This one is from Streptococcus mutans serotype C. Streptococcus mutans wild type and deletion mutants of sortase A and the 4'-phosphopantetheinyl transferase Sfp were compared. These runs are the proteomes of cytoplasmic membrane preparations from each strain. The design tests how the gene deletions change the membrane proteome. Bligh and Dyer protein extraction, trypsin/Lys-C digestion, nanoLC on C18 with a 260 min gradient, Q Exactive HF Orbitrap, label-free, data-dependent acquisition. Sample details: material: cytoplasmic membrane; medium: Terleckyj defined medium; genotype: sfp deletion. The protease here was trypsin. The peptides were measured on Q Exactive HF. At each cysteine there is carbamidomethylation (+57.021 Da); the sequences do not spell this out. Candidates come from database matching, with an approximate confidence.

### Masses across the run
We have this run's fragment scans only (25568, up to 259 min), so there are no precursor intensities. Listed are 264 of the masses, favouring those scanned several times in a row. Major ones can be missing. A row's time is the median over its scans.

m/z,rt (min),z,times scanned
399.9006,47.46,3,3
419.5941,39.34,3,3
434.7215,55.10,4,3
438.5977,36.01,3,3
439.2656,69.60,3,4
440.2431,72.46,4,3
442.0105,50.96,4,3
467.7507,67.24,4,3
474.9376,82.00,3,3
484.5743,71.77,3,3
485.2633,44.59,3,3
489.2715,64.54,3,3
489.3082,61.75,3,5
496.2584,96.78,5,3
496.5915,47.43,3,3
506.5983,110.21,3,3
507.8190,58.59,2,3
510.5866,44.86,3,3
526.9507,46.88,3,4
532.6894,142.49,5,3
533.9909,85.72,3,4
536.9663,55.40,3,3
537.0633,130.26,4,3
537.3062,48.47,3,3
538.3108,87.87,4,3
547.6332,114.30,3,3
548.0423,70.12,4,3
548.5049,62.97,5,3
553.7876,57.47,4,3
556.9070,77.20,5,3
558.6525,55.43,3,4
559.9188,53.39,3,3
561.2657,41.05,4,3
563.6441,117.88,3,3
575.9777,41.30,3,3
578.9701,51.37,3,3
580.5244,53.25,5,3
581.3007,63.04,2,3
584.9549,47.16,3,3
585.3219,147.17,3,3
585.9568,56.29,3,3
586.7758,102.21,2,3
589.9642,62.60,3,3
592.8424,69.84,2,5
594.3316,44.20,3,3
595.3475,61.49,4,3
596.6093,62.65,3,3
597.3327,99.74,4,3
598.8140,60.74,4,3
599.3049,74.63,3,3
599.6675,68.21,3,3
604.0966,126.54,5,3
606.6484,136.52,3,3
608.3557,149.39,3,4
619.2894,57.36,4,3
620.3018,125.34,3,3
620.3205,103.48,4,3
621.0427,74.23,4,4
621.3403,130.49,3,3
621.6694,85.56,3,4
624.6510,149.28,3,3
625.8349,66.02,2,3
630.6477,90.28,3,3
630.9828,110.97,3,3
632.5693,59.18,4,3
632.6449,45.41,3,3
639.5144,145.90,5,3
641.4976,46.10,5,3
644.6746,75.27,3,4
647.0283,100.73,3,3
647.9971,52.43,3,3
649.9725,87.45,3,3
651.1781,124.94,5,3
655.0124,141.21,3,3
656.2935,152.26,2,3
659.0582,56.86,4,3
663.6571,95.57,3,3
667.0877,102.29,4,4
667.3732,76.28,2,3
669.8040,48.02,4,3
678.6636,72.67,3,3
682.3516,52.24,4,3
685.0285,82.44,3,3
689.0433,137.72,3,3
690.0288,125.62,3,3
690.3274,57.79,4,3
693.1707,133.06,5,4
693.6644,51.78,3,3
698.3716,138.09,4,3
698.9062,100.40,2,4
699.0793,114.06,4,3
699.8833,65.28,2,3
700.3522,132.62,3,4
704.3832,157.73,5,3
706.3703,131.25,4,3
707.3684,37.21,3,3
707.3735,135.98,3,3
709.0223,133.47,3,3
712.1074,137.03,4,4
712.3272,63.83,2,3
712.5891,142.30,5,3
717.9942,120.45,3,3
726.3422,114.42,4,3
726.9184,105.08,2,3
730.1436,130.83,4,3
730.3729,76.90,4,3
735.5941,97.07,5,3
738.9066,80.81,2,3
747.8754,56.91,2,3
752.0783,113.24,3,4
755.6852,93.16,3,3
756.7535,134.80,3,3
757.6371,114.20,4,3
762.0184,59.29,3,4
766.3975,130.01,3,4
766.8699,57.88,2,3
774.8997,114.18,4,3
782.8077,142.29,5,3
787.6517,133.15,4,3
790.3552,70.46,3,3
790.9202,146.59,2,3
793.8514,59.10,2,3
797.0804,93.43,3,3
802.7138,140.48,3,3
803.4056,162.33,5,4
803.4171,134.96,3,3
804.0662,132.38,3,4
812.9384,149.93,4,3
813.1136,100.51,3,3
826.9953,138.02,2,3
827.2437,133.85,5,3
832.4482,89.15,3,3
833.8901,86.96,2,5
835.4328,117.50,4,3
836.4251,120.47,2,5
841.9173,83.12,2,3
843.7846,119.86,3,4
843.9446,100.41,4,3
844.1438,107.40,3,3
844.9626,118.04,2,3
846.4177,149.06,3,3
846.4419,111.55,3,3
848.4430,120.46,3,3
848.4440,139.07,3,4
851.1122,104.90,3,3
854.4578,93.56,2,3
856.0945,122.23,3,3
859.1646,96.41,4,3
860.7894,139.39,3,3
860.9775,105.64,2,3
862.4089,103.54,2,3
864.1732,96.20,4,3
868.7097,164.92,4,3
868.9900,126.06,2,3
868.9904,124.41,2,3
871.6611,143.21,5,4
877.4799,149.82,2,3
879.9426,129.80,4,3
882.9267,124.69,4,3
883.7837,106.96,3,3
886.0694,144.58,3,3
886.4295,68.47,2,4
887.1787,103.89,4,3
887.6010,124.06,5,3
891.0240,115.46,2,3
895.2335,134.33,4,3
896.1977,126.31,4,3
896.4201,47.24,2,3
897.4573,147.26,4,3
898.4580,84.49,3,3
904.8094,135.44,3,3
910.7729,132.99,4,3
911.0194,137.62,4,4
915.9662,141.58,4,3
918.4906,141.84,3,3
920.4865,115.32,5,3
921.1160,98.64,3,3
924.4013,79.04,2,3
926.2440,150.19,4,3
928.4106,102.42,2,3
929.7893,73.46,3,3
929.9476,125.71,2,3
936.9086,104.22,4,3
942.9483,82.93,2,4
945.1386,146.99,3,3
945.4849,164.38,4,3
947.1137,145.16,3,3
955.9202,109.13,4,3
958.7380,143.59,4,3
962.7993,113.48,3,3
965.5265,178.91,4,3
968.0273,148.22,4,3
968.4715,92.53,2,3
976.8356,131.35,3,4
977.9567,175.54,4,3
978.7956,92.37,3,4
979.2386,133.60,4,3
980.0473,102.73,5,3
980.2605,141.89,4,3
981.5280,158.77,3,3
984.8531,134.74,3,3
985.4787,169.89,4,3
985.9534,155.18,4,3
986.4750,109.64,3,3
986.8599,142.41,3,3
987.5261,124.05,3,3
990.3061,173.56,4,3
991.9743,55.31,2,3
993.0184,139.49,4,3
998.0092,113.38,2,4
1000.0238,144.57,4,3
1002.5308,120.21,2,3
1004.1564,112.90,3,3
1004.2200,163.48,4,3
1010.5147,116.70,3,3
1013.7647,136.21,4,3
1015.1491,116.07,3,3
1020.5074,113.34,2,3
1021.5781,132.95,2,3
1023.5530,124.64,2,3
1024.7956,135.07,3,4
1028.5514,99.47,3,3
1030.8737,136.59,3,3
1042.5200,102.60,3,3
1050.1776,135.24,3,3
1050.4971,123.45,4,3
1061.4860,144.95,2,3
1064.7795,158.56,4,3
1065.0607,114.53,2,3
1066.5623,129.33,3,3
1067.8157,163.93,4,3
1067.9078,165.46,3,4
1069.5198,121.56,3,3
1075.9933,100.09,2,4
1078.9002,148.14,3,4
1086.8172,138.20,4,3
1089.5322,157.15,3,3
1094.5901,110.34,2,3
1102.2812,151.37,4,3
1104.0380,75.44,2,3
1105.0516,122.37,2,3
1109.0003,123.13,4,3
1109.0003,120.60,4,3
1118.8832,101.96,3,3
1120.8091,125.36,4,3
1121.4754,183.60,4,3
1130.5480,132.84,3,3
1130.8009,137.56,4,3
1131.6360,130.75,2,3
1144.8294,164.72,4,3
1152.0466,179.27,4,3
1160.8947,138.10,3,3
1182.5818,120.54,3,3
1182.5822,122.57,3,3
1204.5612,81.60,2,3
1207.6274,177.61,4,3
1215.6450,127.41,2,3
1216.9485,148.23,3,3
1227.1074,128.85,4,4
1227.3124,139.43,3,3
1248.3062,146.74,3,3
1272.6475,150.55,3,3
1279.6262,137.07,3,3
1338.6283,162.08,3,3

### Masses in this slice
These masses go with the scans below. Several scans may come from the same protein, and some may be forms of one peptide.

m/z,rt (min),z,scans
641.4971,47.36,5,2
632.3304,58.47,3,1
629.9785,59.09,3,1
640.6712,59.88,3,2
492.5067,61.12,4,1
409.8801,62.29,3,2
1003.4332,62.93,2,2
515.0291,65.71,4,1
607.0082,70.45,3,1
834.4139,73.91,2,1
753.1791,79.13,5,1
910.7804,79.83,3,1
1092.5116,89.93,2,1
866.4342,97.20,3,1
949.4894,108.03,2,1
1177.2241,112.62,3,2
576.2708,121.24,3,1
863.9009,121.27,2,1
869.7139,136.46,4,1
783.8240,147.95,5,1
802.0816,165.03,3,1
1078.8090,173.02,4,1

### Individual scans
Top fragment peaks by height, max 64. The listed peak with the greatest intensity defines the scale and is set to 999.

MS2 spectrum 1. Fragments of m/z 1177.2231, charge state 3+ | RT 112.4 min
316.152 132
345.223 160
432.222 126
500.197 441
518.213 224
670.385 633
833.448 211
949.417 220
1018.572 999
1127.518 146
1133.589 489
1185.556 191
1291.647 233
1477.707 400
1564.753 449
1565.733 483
Peak labels: none made
Putative IDs: unassigned

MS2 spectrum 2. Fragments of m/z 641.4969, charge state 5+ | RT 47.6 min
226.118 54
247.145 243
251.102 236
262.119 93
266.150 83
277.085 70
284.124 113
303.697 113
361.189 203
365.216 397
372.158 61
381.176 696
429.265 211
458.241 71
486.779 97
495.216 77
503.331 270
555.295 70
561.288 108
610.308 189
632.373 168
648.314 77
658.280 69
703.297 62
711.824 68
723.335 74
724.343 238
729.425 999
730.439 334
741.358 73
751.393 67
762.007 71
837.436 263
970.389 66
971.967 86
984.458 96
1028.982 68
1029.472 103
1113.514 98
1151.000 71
Peak labels:
m/z 503.33: y4
m/z 632.37: y5 +E
m/z 729.43: y6 +P
m/z 365.22: y6²⁺
m/z 429.27: y7²⁺ +K
m/z 486.78: y8²⁺ +D
m/z 1028.98: y16²⁺
m/z 247.15: b2 +VF
m/z 361.19: b3 +N
m/z 458.24: b4 +P
m/z 555.30: b5 +P
m/z 741.36: b7 +AD
m/z 262.12: int FN
m/z 266.15: int PPA
m/z 284.12: int PAD
m/z 381.18: int PPAD
m/z 658.28: int PPADYN
Putative IDs: {"VFNPPADYNEDDYYQREDDKPETVKR": "90%"}
From: Adenylate kinase (adk, Q8DS33)

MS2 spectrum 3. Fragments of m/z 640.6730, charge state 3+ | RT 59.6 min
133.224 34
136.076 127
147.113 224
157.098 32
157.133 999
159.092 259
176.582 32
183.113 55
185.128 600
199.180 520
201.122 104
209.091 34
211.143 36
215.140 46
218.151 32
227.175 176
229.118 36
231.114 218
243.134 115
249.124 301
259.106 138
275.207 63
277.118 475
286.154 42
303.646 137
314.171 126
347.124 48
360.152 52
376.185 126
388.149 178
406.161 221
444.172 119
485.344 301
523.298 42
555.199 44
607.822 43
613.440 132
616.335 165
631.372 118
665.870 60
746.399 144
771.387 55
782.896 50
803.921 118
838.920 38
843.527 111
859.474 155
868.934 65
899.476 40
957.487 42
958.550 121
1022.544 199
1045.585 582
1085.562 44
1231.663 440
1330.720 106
Peak labels:
m/z 147.11: y1 +K
m/z 275.21: y2 +K
m/z 485.34: y4 +PI
m/z 613.44: y5 +K
m/z 843.53: y7 +TE
m/z 958.55: y8 +D
m/z 1045.59: y9 +S
m/z 523.30: y9²⁺
m/z 1231.66: y10 +W
m/z 616.34: y10²⁺
m/z 1330.72: y11 +V
m/z 665.87: y11²⁺
m/z 803.92: y13²⁺ +FE
m/z 185.13: b2 +AL
m/z 314.17: b3 +E
m/z 607.82: y10-NH3²⁺
m/z 157.13: a2
m/z 201.12: int EV-CO
m/z 211.14: int PI
m/z 215.14: int LE-CO
m/z 229.12: int EV
m/z 243.13: int LE
m/z 249.12: int EF-CO
m/z 259.11: int EF-H2O
m/z 277.12: int EF
m/z 286.15: int VW
m/z 376.19: int FEV
m/z 388.15: int EFE-H2O
m/z 406.16: int EFE
m/z 159.09: imm(W)
Putative IDs: {"ALEFEVWSDTEKPIKK": "99%"}
From: TcaA 4th domain-containing protein (SMU_502, Q8DVI6)

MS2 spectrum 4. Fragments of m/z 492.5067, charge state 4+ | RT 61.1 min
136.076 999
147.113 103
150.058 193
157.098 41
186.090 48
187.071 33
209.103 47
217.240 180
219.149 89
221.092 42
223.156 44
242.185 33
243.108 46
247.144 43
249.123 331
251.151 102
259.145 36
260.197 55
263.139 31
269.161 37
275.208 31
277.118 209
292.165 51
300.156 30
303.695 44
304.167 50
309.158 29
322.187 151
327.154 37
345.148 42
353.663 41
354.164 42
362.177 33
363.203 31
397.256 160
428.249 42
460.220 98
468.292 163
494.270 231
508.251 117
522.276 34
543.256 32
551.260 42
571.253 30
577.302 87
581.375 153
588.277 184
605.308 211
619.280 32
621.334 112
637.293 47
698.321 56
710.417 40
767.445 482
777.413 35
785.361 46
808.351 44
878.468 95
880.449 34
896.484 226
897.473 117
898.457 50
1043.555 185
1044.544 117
Peak labels:
m/z 147.11: y1 +K
m/z 260.20: y2 +I
m/z 397.26: y3 +H
m/z 468.29: y4 +A
m/z 581.38: y5 +L
m/z 710.42: y6 +E
m/z 767.45: y7 +G
m/z 896.48: y8 +E
m/z 1043.56: y9 +F
m/z 522.28: y9²⁺
m/z 292.17: b2 +KY
m/z 363.20: b3 +A
m/z 605.31: b5 +NQ
m/z 242.19: y2-H2O
m/z 878.47: y8-H2O
m/z 460.22: b4-NH3
m/z 588.28: b5-NH3
m/z 808.35: b7-NH3
m/z 157.10: int GV
m/z 187.07: int EG
m/z 209.10: int AH
m/z 219.15: int VF-CO
m/z 221.09: int YG
m/z 223.16: int HI-CO
m/z 243.11: int NQ
m/z 247.14: int VF
m/z 249.12: int FE-CO
m/z 251.15: int HI
m/z 277.12: int FE
m/z 300.16: int GEL
m/z 304.17: int GVF
m/z 322.19: int LAH
m/z 136.08: imm(Y)
Putative IDs: {"KYANQYGVFEGELAHIK": "99%"}
From: Citrate lyase alpha chain (cilA, Q8DUC1)

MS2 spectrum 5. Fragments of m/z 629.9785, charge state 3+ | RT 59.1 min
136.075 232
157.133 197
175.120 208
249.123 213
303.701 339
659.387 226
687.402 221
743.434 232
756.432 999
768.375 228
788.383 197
Peak labels:
m/z 175.12: y1 +R
m/z 659.39: y6
m/z 756.43: y7 +P
Putative IDs: {"QQLEGGFEDQPSQGVLR": "60%"}
From: a variant or close relative of Histidinol dehydrogenase (hisD, Q8DTQ7), if the peptide is right

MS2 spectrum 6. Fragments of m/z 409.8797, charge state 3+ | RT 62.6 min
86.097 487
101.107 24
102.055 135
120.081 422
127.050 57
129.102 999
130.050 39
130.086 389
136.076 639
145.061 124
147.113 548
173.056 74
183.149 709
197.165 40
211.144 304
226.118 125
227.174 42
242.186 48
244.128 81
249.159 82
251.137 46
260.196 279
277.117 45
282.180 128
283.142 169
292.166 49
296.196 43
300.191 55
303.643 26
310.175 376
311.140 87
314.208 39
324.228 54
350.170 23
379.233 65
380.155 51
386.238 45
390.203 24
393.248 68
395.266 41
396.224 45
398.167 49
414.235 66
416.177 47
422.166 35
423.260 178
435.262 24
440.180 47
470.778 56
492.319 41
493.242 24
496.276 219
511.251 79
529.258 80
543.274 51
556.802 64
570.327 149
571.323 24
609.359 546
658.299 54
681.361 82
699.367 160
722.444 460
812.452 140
Peak labels:
m/z 147.11: y1 +K
m/z 260.20: y2 +L
m/z 423.26: y3 +Y
m/z 570.33: y4 +F
m/z 699.37: y5 +E
m/z 812.45: y6 +I
m/z 470.78: y7²⁺ +K
m/z 556.80: y9²⁺ +GD
m/z 173.06: b2 +N[+0.9840]G
m/z 416.18: b4 +DK
m/z 529.26: b5 +I
m/z 658.30: b6 +E
m/z 129.10: y1-H2O
m/z 130.09: y1-NH3
m/z 242.19: y2-H2O
m/z 681.36: y5-H2O
m/z 398.17: b4-H2O
m/z 511.25: b5-H2O
m/z 145.06: a2
m/z 244.13: int DK
m/z 277.12: int EF
m/z 283.14: int FY-CO
m/z 311.14: int FY
m/z 390.20: int IEF
m/z 414.24: int GDKI
m/z 440.18: int EFY
m/z 86.10: imm(L/I)
m/z 101.11: imm(K)
m/z 102.06: imm(E)
m/z 120.08: imm(F)
m/z 136.08: imm(Y)
Putative IDs: {"N[+0.9840]GDKIEFYLK": "99%"}
From: DUF4430 domain-containing protein (IGS65_004505, A0AAX1K5N0)

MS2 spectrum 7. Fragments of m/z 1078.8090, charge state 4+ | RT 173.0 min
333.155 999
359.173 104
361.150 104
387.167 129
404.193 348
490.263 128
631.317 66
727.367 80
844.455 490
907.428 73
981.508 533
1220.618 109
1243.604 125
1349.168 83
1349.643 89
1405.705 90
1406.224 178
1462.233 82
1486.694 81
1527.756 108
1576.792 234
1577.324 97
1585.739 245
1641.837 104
Peak labels:
m/z 490.26: y4
m/z 844.46: y8
m/z 981.51: y9 +H
m/z 1243.60: y11 +FD
m/z 1486.69: y13 +QD
m/z 1585.74: y14 +V
m/z 907.43: y16²⁺ +LD
m/z 1349.17: y24²⁺
m/z 1405.71: y25²⁺ +L
m/z 1462.23: y26²⁺ +L
m/z 1641.84: y29²⁺ +MVE
m/z 333.16: b3 +ANF
m/z 404.19: b4 +A
m/z 631.32: b7 +LGG
m/z 387.17: b4-NH3
m/z 727.37: b8-NH3
Putative IDs: {"ANFALGGITNAMVELLEEGLVDKILDVQDFDHPSAVSLDR": "90%"}
From: Citrate lyase alpha chain (cilA, Q8DUC1)

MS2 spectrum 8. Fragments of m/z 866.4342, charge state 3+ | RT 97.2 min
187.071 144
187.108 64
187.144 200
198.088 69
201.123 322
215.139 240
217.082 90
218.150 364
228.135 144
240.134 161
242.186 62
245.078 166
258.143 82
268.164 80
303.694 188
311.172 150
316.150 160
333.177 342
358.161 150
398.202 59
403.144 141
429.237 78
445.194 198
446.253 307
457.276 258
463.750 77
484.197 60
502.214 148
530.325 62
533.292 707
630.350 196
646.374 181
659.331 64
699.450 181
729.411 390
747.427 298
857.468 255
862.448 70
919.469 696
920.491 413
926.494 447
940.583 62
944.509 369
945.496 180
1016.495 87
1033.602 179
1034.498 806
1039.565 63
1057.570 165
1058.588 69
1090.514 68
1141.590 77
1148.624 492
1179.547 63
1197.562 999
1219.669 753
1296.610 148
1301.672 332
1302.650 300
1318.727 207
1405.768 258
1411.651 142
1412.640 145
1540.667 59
Peak labels:
m/z 218.15: y2 +AK
m/z 333.18: y3 +D
m/z 446.25: y4 +L
m/z 533.29: y5 +S
m/z 646.37: y6 +I
m/z 747.43: y7 +T
m/z 862.45: y8 +D
m/z 919.47: y9 +G
m/z 1034.50: y10 +D
m/z 1197.56: y11 +Y
m/z 1296.61: y12 +V
m/z 1411.65: y13 +D
m/z 630.35: b6
m/z 729.41: b7 +V
m/z 857.47: b8 +Q
m/z 429.24: b8²⁺
m/z 944.51: b9 +S
m/z 1057.57: b10 +I
m/z 1301.67: b12 +ED
m/z 201.12: y2-NH3
m/z 316.15: y3-NH3
m/z 258.14: y5-H2O²⁺
m/z 1016.50: y10-H2O
m/z 1179.55: y11-H2O
m/z 268.16: b3-H2O
m/z 926.49: b9-H2O
m/z 463.75: b9-H2O²⁺
m/z 1039.57: b10-H2O
m/z 187.07: int DA
m/z 187.14: int TL-CO
m/z 215.14: int TL
m/z 217.08: int SE
m/z 228.14: int VQ
m/z 242.19: int LK
m/z 245.08: int ED
m/z 358.16: int IED
m/z 445.19: int SIED
Putative IDs: {"ATLKSEVQSIEDVYDGDTISLDAK": "99%"}
From: TcaA 4th domain-containing protein (SMU_502, Q8DVI6)

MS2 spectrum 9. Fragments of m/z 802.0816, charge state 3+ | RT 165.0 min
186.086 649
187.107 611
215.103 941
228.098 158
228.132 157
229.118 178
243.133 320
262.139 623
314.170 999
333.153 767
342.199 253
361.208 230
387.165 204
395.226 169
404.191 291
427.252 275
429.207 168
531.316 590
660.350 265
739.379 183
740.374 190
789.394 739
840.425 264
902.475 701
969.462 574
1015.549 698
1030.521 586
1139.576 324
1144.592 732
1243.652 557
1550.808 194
Peak labels:
m/z 262.14: y2 +DK
m/z 361.21: y3 +V
m/z 531.32: y5 +GL
m/z 660.35: y6 +E
m/z 789.39: y7 +E
m/z 902.48: y8 +L
m/z 1015.55: y9 +L
m/z 1144.59: y10 +E
m/z 1243.65: y11 +V
m/z 186.09: b2 +AN
m/z 333.15: b3 +F
m/z 404.19: b4 +A
m/z 1030.52: b11
m/z 387.17: b4-NH3
m/z 228.13: int LGG
m/z 229.12: int VE
m/z 243.13: int EL
m/z 342.20: int VEL
Putative IDs: {"ANFALGGITNAMVELLEEGLVDK": "90%"}
From: Citrate lyase alpha chain (cilA, Q8DUC1)
Probably mixed in: DVVLLDVTPLSLGIETMGGVFTK [z=3] - b2 215.10, b3 314.17, y3 395.23, b4 427.25, y7 739.38, y8 840.43, y9 969.46, y11 1139.58

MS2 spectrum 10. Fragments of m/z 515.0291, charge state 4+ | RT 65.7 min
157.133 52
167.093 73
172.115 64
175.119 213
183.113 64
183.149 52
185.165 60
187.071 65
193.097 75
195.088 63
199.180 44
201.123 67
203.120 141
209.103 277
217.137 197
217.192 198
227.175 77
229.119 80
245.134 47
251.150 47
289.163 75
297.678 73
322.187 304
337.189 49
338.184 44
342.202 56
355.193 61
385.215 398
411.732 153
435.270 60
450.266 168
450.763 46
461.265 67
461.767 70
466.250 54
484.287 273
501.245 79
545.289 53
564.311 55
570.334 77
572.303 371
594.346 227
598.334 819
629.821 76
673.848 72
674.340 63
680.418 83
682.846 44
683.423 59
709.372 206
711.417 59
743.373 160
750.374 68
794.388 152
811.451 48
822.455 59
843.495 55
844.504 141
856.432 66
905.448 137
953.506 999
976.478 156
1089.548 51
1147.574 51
Peak labels:
m/z 175.12: y1 +R
m/z 338.18: y2 +Y
m/z 501.25: y3 +Y
m/z 743.37: y5 +IE
m/z 953.51: y7 +PI
m/z 1147.57: y9 +GH
m/z 673.85: y11²⁺ +AQ
m/z 385.22: b3 +RLD
m/z 484.29: b4 +V
m/z 598.33: b5 +N
m/z 711.42: b6 +I
m/z 629.82: y10-NH3²⁺
m/z 570.33: a5
m/z 683.42: a6
Putative IDs: {"RLDVNIAQGHPIIEYYR": "99%"}
From: Adenylate kinase (adk, Q8DS33)
Probably mixed in: AHLIEEGYDEAMGVRPLR [z=4] - b2 209.10, b3 322.19, b4 435.27, b5 564.31, b7 750.37

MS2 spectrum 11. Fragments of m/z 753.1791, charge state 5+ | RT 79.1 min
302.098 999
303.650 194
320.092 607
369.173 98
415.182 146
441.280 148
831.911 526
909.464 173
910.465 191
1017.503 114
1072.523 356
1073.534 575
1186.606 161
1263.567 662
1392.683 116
Peak labels:
m/z 1263.57: y11
m/z 831.91: y15²⁺
m/z 1017.50: y19²⁺
m/z 302.10: b3 +ADD
m/z 415.18: b4 +L
m/z 441.28: int IKQA
Putative IDs: {"ADDLQETSSDIKQAILGNSITAVKPDNESSKEETK": "60%"}
From: TcaA 4th domain-containing protein (SMU_502, Q8DVI6), if the peptide is right

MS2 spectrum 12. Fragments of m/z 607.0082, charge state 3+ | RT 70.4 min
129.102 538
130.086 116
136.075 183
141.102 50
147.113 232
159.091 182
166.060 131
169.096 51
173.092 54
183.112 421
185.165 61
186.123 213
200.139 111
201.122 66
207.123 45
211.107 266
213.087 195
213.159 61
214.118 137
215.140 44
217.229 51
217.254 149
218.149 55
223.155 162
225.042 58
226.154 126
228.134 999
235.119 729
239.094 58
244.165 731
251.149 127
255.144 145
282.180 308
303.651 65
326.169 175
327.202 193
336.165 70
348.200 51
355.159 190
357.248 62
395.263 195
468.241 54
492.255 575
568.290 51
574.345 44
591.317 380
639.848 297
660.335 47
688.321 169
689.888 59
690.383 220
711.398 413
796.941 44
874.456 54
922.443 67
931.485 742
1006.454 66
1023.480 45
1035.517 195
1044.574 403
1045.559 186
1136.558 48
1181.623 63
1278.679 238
Peak labels:
m/z 147.11: y1 +K
m/z 244.17: y2 +P
m/z 357.25: y3 +L
m/z 711.40: y6 +PEQ
m/z 874.46: y7 +Y
m/z 931.49: y8 +G
m/z 1044.57: y9 +I
m/z 1181.62: y10 +H
m/z 591.32: y10²⁺
m/z 1278.68: y11 +P
m/z 639.85: y11²⁺
m/z 228.13: b2 +LN
m/z 327.20: b3 +V
m/z 129.10: y1-H2O
m/z 130.09: y1-NH3
m/z 226.15: y2-H2O
m/z 211.11: b2-NH3
m/z 200.14: a2
m/z 185.17: int VI-CO
m/z 186.12: int NV-CO
m/z 207.12: int PH-CO
m/z 213.16: int VI
m/z 214.12: int NV
m/z 215.14: int IT
m/z 223.16: int HI-CO
m/z 235.12: int PH
m/z 251.15: int HI
m/z 336.17: int TPH
m/z 348.20: int PHI
m/z 355.16: int PEQ
m/z 468.24: int PEQL
m/z 136.08: imm(Y)
Putative IDs: {"LNVITPHIGYPEQLPK": "99%"}
From: Endopeptidase (IGS65_006990, A0AAX1K123)

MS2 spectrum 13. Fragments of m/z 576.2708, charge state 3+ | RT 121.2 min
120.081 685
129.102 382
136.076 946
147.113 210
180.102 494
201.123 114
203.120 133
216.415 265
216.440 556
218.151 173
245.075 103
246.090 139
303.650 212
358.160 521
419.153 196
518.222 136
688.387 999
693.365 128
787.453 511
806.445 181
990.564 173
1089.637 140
Peak labels:
m/z 147.11: y1 +K
m/z 218.15: y2 +A
m/z 688.39: y6
m/z 787.45: y7 +V
m/z 129.10: y1-H2O
m/z 201.12: y2-NH3
m/z 358.16: int LDE
m/z 136.08: imm(Y)
Putative IDs: {"EGDYVMNMVLDEIAK": "90%"}
From: Citrate lyase alpha chain (cilA, Q8DUC1)

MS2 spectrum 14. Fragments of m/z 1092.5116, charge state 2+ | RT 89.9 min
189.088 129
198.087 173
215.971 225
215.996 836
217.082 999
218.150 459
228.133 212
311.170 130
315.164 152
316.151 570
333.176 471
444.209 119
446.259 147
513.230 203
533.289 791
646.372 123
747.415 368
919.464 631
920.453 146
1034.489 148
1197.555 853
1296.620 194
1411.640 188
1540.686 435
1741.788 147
Against scan 8, this peptide measures about 413.27 Da lighter. Shared peaks include scan 8's y5, y6, y7, y9, y10, y11, y12 and y13. Moved by the same mass: that scan's b6 to 217.08 (b2 here).
Peak labels:
m/z 218.15: y2 +AK
m/z 333.18: y3 +D
m/z 446.26: y4 +L
m/z 533.29: y5 +S
m/z 646.37: y6 +I
m/z 747.42: y7 +T
m/z 919.46: y9 +GD
m/z 1034.49: y10 +D
m/z 1197.56: y11 +Y
m/z 1296.62: y12 +V
m/z 1411.64: y13 +D
m/z 1540.69: y14 +E
m/z 217.08: b2 +SE
m/z 316.15: b3 +V
m/z 444.21: b4 +Q
m/z 315.16: y3-H2O
m/z 513.23: b5-H2O
m/z 189.09: a2
m/z 228.13: int VQ
Putative IDs: {"SEVQSIEDVYDGDTISLDAK": "99%"}
From: TcaA 4th domain-containing protein (SMU_502, Q8DVI6)

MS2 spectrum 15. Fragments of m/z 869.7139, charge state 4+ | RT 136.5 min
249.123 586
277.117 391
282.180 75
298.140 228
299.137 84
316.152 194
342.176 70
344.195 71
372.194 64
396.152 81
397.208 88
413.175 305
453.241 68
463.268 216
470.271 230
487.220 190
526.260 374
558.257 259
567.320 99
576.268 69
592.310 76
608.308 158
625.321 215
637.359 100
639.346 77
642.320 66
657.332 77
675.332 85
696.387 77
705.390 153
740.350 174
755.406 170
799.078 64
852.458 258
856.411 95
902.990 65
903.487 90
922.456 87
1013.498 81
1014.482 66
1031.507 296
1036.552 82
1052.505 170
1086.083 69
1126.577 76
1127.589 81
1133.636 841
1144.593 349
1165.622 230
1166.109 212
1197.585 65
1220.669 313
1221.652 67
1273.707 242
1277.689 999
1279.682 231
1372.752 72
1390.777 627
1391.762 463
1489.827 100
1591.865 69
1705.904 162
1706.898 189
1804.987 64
Peak labels: none made
Putative IDs: not identified
A peptide near this m/z would explain some peaks: EFIDAVKNNIPSNNLVDTVIGSPALFLEGMKK [z=4] - b2 277.12, y4 463.27, b5 576.27, y5 592.31, b6 675.33, y10 1133.64, b10 1144.59, y11 1220.67, y12 1277.69, y13 1390.78, y17 1804.99

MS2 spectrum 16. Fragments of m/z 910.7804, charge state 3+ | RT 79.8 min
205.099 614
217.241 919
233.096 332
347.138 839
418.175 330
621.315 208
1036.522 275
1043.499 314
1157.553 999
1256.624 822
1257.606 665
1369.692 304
Peak labels:
m/z 621.32: y6
m/z 1043.50: y10
m/z 1157.55: y11 +N
m/z 1256.62: y12 +V
m/z 1369.69: y13 +I
m/z 233.10: b2 +TM
m/z 347.14: b3 +N
m/z 418.18: b4 +A
m/z 205.10: a2
Putative IDs: {"TMNALESIDSGELIVNGHEVTNASTK": "90%"}
From: Amino acid ABC transporter, ATP-binding protein (glnQ, Q8DT63)

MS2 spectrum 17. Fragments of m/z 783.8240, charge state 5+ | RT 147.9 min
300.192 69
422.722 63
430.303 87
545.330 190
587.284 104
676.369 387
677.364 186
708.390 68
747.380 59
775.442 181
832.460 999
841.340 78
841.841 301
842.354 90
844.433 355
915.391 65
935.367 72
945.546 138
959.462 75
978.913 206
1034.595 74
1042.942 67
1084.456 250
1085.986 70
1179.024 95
Peak labels:
m/z 747.38: y6
m/z 844.43: y7 +P
m/z 422.72: y7²⁺
m/z 959.46: y8 +D
m/z 587.28: y10²⁺ +DV
Putative IDs: {"TIEQAHALDEILSKLNLKLDGVINIDVDPACLVER": "60%"}
From: Adenylate kinase (adk, Q8DS33), if the peptide is right

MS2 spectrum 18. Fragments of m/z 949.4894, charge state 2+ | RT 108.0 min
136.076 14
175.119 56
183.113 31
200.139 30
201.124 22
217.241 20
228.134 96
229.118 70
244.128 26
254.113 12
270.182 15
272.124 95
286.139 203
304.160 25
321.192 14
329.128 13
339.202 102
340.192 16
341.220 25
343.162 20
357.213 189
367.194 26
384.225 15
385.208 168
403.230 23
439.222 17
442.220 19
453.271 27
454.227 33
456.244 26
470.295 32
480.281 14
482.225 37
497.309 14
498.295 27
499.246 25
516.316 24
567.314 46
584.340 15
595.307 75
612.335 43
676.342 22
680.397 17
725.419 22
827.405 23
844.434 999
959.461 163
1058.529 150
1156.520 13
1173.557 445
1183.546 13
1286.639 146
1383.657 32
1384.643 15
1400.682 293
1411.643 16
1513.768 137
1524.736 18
Peak labels:
m/z 175.12: y1 +R
m/z 304.16: y2 +E
m/z 403.23: y3 +V
m/z 516.32: y4 +L
m/z 676.34: y5 +C
m/z 844.43: y7 +PA
m/z 959.46: y8 +D
m/z 1058.53: y9 +V
m/z 1173.56: y10 +D
m/z 1286.64: y11 +I
m/z 1400.68: y12 +N
m/z 1513.77: y13 +I
m/z 229.12: b2 +LD
m/z 286.14: b3 +G
m/z 385.21: b4 +V
m/z 498.30: b5 +I
m/z 612.34: b6 +N
m/z 725.42: b7 +I
m/z 827.41: y7-NH3
m/z 1156.52: y10-NH3
m/z 1383.66: y12-NH3
m/z 367.19: b4-H2O
m/z 480.28: b5-H2O
m/z 595.31: b6-NH3
m/z 201.12: a2
m/z 357.21: a4
m/z 470.30: a5
m/z 584.34: a6
m/z 200.14: int IN-CO
m/z 228.13: int IN
m/z 270.18: int GVI
m/z 272.12: int DGV
m/z 329.13: int PAC
m/z 341.22: int INI
m/z 343.16: int NID
m/z 384.23: int GVIN
m/z 456.24: int INID
Putative IDs: {"LDGVINIDVDPACLVER": "99%"}
From: Adenylate kinase (adk, Q8DS33)

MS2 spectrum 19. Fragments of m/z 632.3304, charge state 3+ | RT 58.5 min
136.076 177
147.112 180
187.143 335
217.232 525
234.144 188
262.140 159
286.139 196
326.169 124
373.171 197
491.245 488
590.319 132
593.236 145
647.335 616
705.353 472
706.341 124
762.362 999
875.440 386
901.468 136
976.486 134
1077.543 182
Peak labels:
m/z 147.11: y1 +K
m/z 262.14: y2 +D
m/z 491.25: y4 +TQ
m/z 590.32: y5 +V
m/z 647.34: y6 +G
m/z 762.36: y7 +D
m/z 875.44: y8 +I
m/z 976.49: y9 +T
m/z 1077.54: y10 +T
m/z 705.35: b7
m/z 373.17: y3-NH3
m/z 901.47: b9-H2O
m/z 286.14: int IDG
Putative IDs: {"VKESGGFITTIDGVTQDK": "99%"}
From: DUF4430 domain-containing protein (IGS65_004505, A0AAX1K5N0)

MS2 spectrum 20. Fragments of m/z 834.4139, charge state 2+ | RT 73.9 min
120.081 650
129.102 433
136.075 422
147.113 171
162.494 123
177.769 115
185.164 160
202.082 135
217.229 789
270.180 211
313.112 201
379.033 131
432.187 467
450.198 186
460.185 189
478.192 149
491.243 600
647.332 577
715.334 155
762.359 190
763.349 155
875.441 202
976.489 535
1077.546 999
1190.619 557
Against scan 19, the neutral mass is about 227.16 Da lighter. The peaks in common include scan 19's y1, y4, y6, y7, y8, y9 and y10. Moved by the same mass: that scan's b7 to 478.19 (b5 here).
Peak labels:
m/z 147.11: y1 +K
m/z 491.24: y4 +TQD
m/z 647.33: y6 +GV
m/z 762.36: y7 +D
m/z 875.44: y8 +I
m/z 976.49: y9 +T
m/z 1077.55: y10 +T
m/z 1190.62: y11 +I
m/z 478.19: b5
m/z 129.10: y1-H2O
m/z 313.11: b4-H2O
m/z 450.20: a5
m/z 202.08: int SGG
m/z 120.08: imm(F)
Putative IDs: {"ESGGFITTIDGVTQDK": "99%"}
From: DUF4430 domain-containing protein (IGS65_004505, A0AAX1K5N0)

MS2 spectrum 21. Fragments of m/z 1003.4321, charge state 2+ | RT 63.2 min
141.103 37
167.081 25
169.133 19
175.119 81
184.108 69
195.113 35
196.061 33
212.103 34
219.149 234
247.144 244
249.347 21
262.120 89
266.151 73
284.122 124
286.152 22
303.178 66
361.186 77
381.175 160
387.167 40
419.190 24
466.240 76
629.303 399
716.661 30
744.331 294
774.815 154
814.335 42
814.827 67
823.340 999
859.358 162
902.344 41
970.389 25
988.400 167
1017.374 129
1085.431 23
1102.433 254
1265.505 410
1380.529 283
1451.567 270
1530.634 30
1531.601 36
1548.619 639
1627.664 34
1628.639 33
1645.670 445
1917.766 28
Peak labels:
m/z 175.12: y1 +R
m/z 303.18: y2 +Q
m/z 466.24: y3 +Y
m/z 629.30: y4 +Y
m/z 744.33: y5 +D
m/z 859.36: y6 +D
m/z 988.40: y7 +E
m/z 1102.43: y8 +N
m/z 1265.51: y9 +Y
m/z 1380.53: y10 +D
m/z 1451.57: y11 +A
m/z 1548.62: y12 +P
m/z 774.82: y12²⁺
m/z 1645.67: y13 +P
m/z 823.34: y13²⁺
m/z 247.14: b2 +VF
m/z 361.19: b3 +N
m/z 286.15: y2-NH3
m/z 970.39: y7-H2O
m/z 1531.60: y12-NH3
m/z 1627.66: y13-H2O
m/z 1628.64: y13-NH3
m/z 814.34: y13-H2O²⁺
m/z 814.83: y13-NH3²⁺
m/z 219.15: a2
m/z 184.11: int NP-CO
m/z 195.11: int PP
m/z 212.10: int NP
m/z 262.12: int FN
m/z 266.15: int PPA
m/z 284.12: int PAD
m/z 381.18: int PPAD
Putative IDs: {"VFNPPADYNEDDYYQR": "99%"}
From: Adenylate kinase (adk, Q8DS33)

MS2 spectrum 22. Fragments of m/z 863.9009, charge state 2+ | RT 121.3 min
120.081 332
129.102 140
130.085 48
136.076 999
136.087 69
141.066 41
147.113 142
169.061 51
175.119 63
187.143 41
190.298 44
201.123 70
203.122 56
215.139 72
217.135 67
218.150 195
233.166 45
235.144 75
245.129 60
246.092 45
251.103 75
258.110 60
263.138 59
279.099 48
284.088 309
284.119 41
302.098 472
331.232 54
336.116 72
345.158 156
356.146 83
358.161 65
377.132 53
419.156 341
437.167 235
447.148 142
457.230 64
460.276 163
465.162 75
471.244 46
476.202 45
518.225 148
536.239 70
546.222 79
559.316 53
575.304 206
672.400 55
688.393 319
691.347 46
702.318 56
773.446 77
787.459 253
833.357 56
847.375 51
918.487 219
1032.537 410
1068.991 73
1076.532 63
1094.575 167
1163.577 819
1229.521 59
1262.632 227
The same neutral mass as scan 13, at another charge and at about the same time. The peaks in common include scan 13's y1, y2, y6 and y7.
Peak labels:
m/z 147.11: y1 +K
m/z 218.15: y2 +A
m/z 331.23: y3 +I
m/z 460.28: y4 +E
m/z 575.30: y5 +D
m/z 688.39: y6 +L
m/z 787.46: y7 +V
m/z 918.49: y8 +M
m/z 1032.54: y9 +N
m/z 1163.58: y10 +M
m/z 1262.63: y11 +V
m/z 302.10: b3 +EGD
m/z 465.16: b4 +Y
m/z 129.10: y1-H2O
m/z 130.09: y1-NH3
m/z 201.12: y2-NH3
m/z 169.06: b2-H2O
m/z 284.09: b3-H2O
m/z 447.15: b4-H2O
m/z 546.22: b5-H2O
m/z 437.17: a4
m/z 235.14: int YV-CO
m/z 246.09: int MN
m/z 251.10: int DY-CO
m/z 263.14: int YV
m/z 279.10: int DY
m/z 336.12: int GDY
m/z 345.16: int VMN
m/z 358.16: int LDE
m/z 377.13: int MNM
m/z 457.23: int VLDE
m/z 471.24: int LDEI
m/z 476.20: int VMNM
m/z 136.08: imm(Y)
Putative IDs: {"EGDYVMNMVLDEIAK": "99%"}
From: Citrate lyase alpha chain (cilA, Q8DUC1)

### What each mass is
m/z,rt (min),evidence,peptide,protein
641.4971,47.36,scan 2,VFNPPADYNEDDYYQREDDKPETVKR,adk
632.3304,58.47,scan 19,VKESGGFITTIDGVTQDK,DUF4430 domain-containing protein (A0AAX1K5N0)
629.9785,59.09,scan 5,QQLEGGFEDQPSQGVLR (uncertain),"a variant or close relative of hisD, if the peptide is right"
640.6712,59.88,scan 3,ALEFEVWSDTEKPIKK,TcaA 4th domain-containing protein (Q8DVI6)
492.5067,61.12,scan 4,KYANQYGVFEGELAHIK,cilA
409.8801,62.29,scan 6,N[+0.9840]GDKIEFYLK,DUF4430 domain-containing protein (A0AAX1K5N0)
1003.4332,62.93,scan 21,VFNPPADYNEDDYYQR,adk
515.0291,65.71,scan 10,RLDVNIAQGHPIIEYYR,adk
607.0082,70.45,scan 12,LNVITPHIGYPEQLPK,Endopeptidase (A0AAX1K123)
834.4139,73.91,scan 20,ESGGFITTIDGVTQDK,DUF4430 domain-containing protein (A0AAX1K5N0)
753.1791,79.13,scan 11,ADDLQETSSDIKQAILGNSITAVKPDNESSKEETK (uncertain),"TcaA 4th domain-containing protein (Q8DVI6), if the peptide is right"
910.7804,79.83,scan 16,TMNALESIDSGELIVNGHEVTNASTK,glnQ
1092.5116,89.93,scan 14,SEVQSIEDVYDGDTISLDAK,TcaA 4th domain-containing protein (Q8DVI6)
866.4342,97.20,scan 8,ATLKSEVQSIEDVYDGDTISLDAK,TcaA 4th domain-containing protein (Q8DVI6)
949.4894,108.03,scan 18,LDGVINIDVDPACLVER,adk
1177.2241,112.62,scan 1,unlabelled,-
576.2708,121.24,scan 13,EGDYVMNMVLDEIAK,cilA
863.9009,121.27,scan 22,EGDYVMNMVLDEIAK,cilA
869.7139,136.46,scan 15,unlabelled,-
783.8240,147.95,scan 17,TIEQAHALDEILSKLNLKLDGVINIDVDPACLVER (uncertain),"adk, if the peptide is right"
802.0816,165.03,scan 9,ANFALGGITNAMVELLEEGLVDK,cilA
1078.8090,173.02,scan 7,ANFALGGITNAMVELLEEGLVDKILDVQDFDHPSAVSLDR,cilA

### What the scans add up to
- Scans 2, 10, 18 and 21: 4 peptides of Adenylate kinase (adk, Q8DS33). These scans cover residues 108-124 and 141-183 of its 212 residues. Scan 17 may belong here too.
- Scans 3, 8 and 14: 3 peptides of TcaA 4th domain-containing protein (SMU_502, Q8DVI6). These scans cover residues 197-212 and 383-406 of its 566 residues. Scan 11 may belong here too.
- Scans 4, 7, 9, 13 and 22: 4 peptides of Citrate lyase alpha chain (cilA, Q8DUC1). These scans cover residues 13-29, 75-89 and 302-341 of its 511 residues.
- Scans 6, 19 and 20: 3 peptides of DUF4430 domain-containing protein (IGS65_004505, A0AAX1K5N0). These scans cover residues 71-88 and 114-123 of its 129 residues.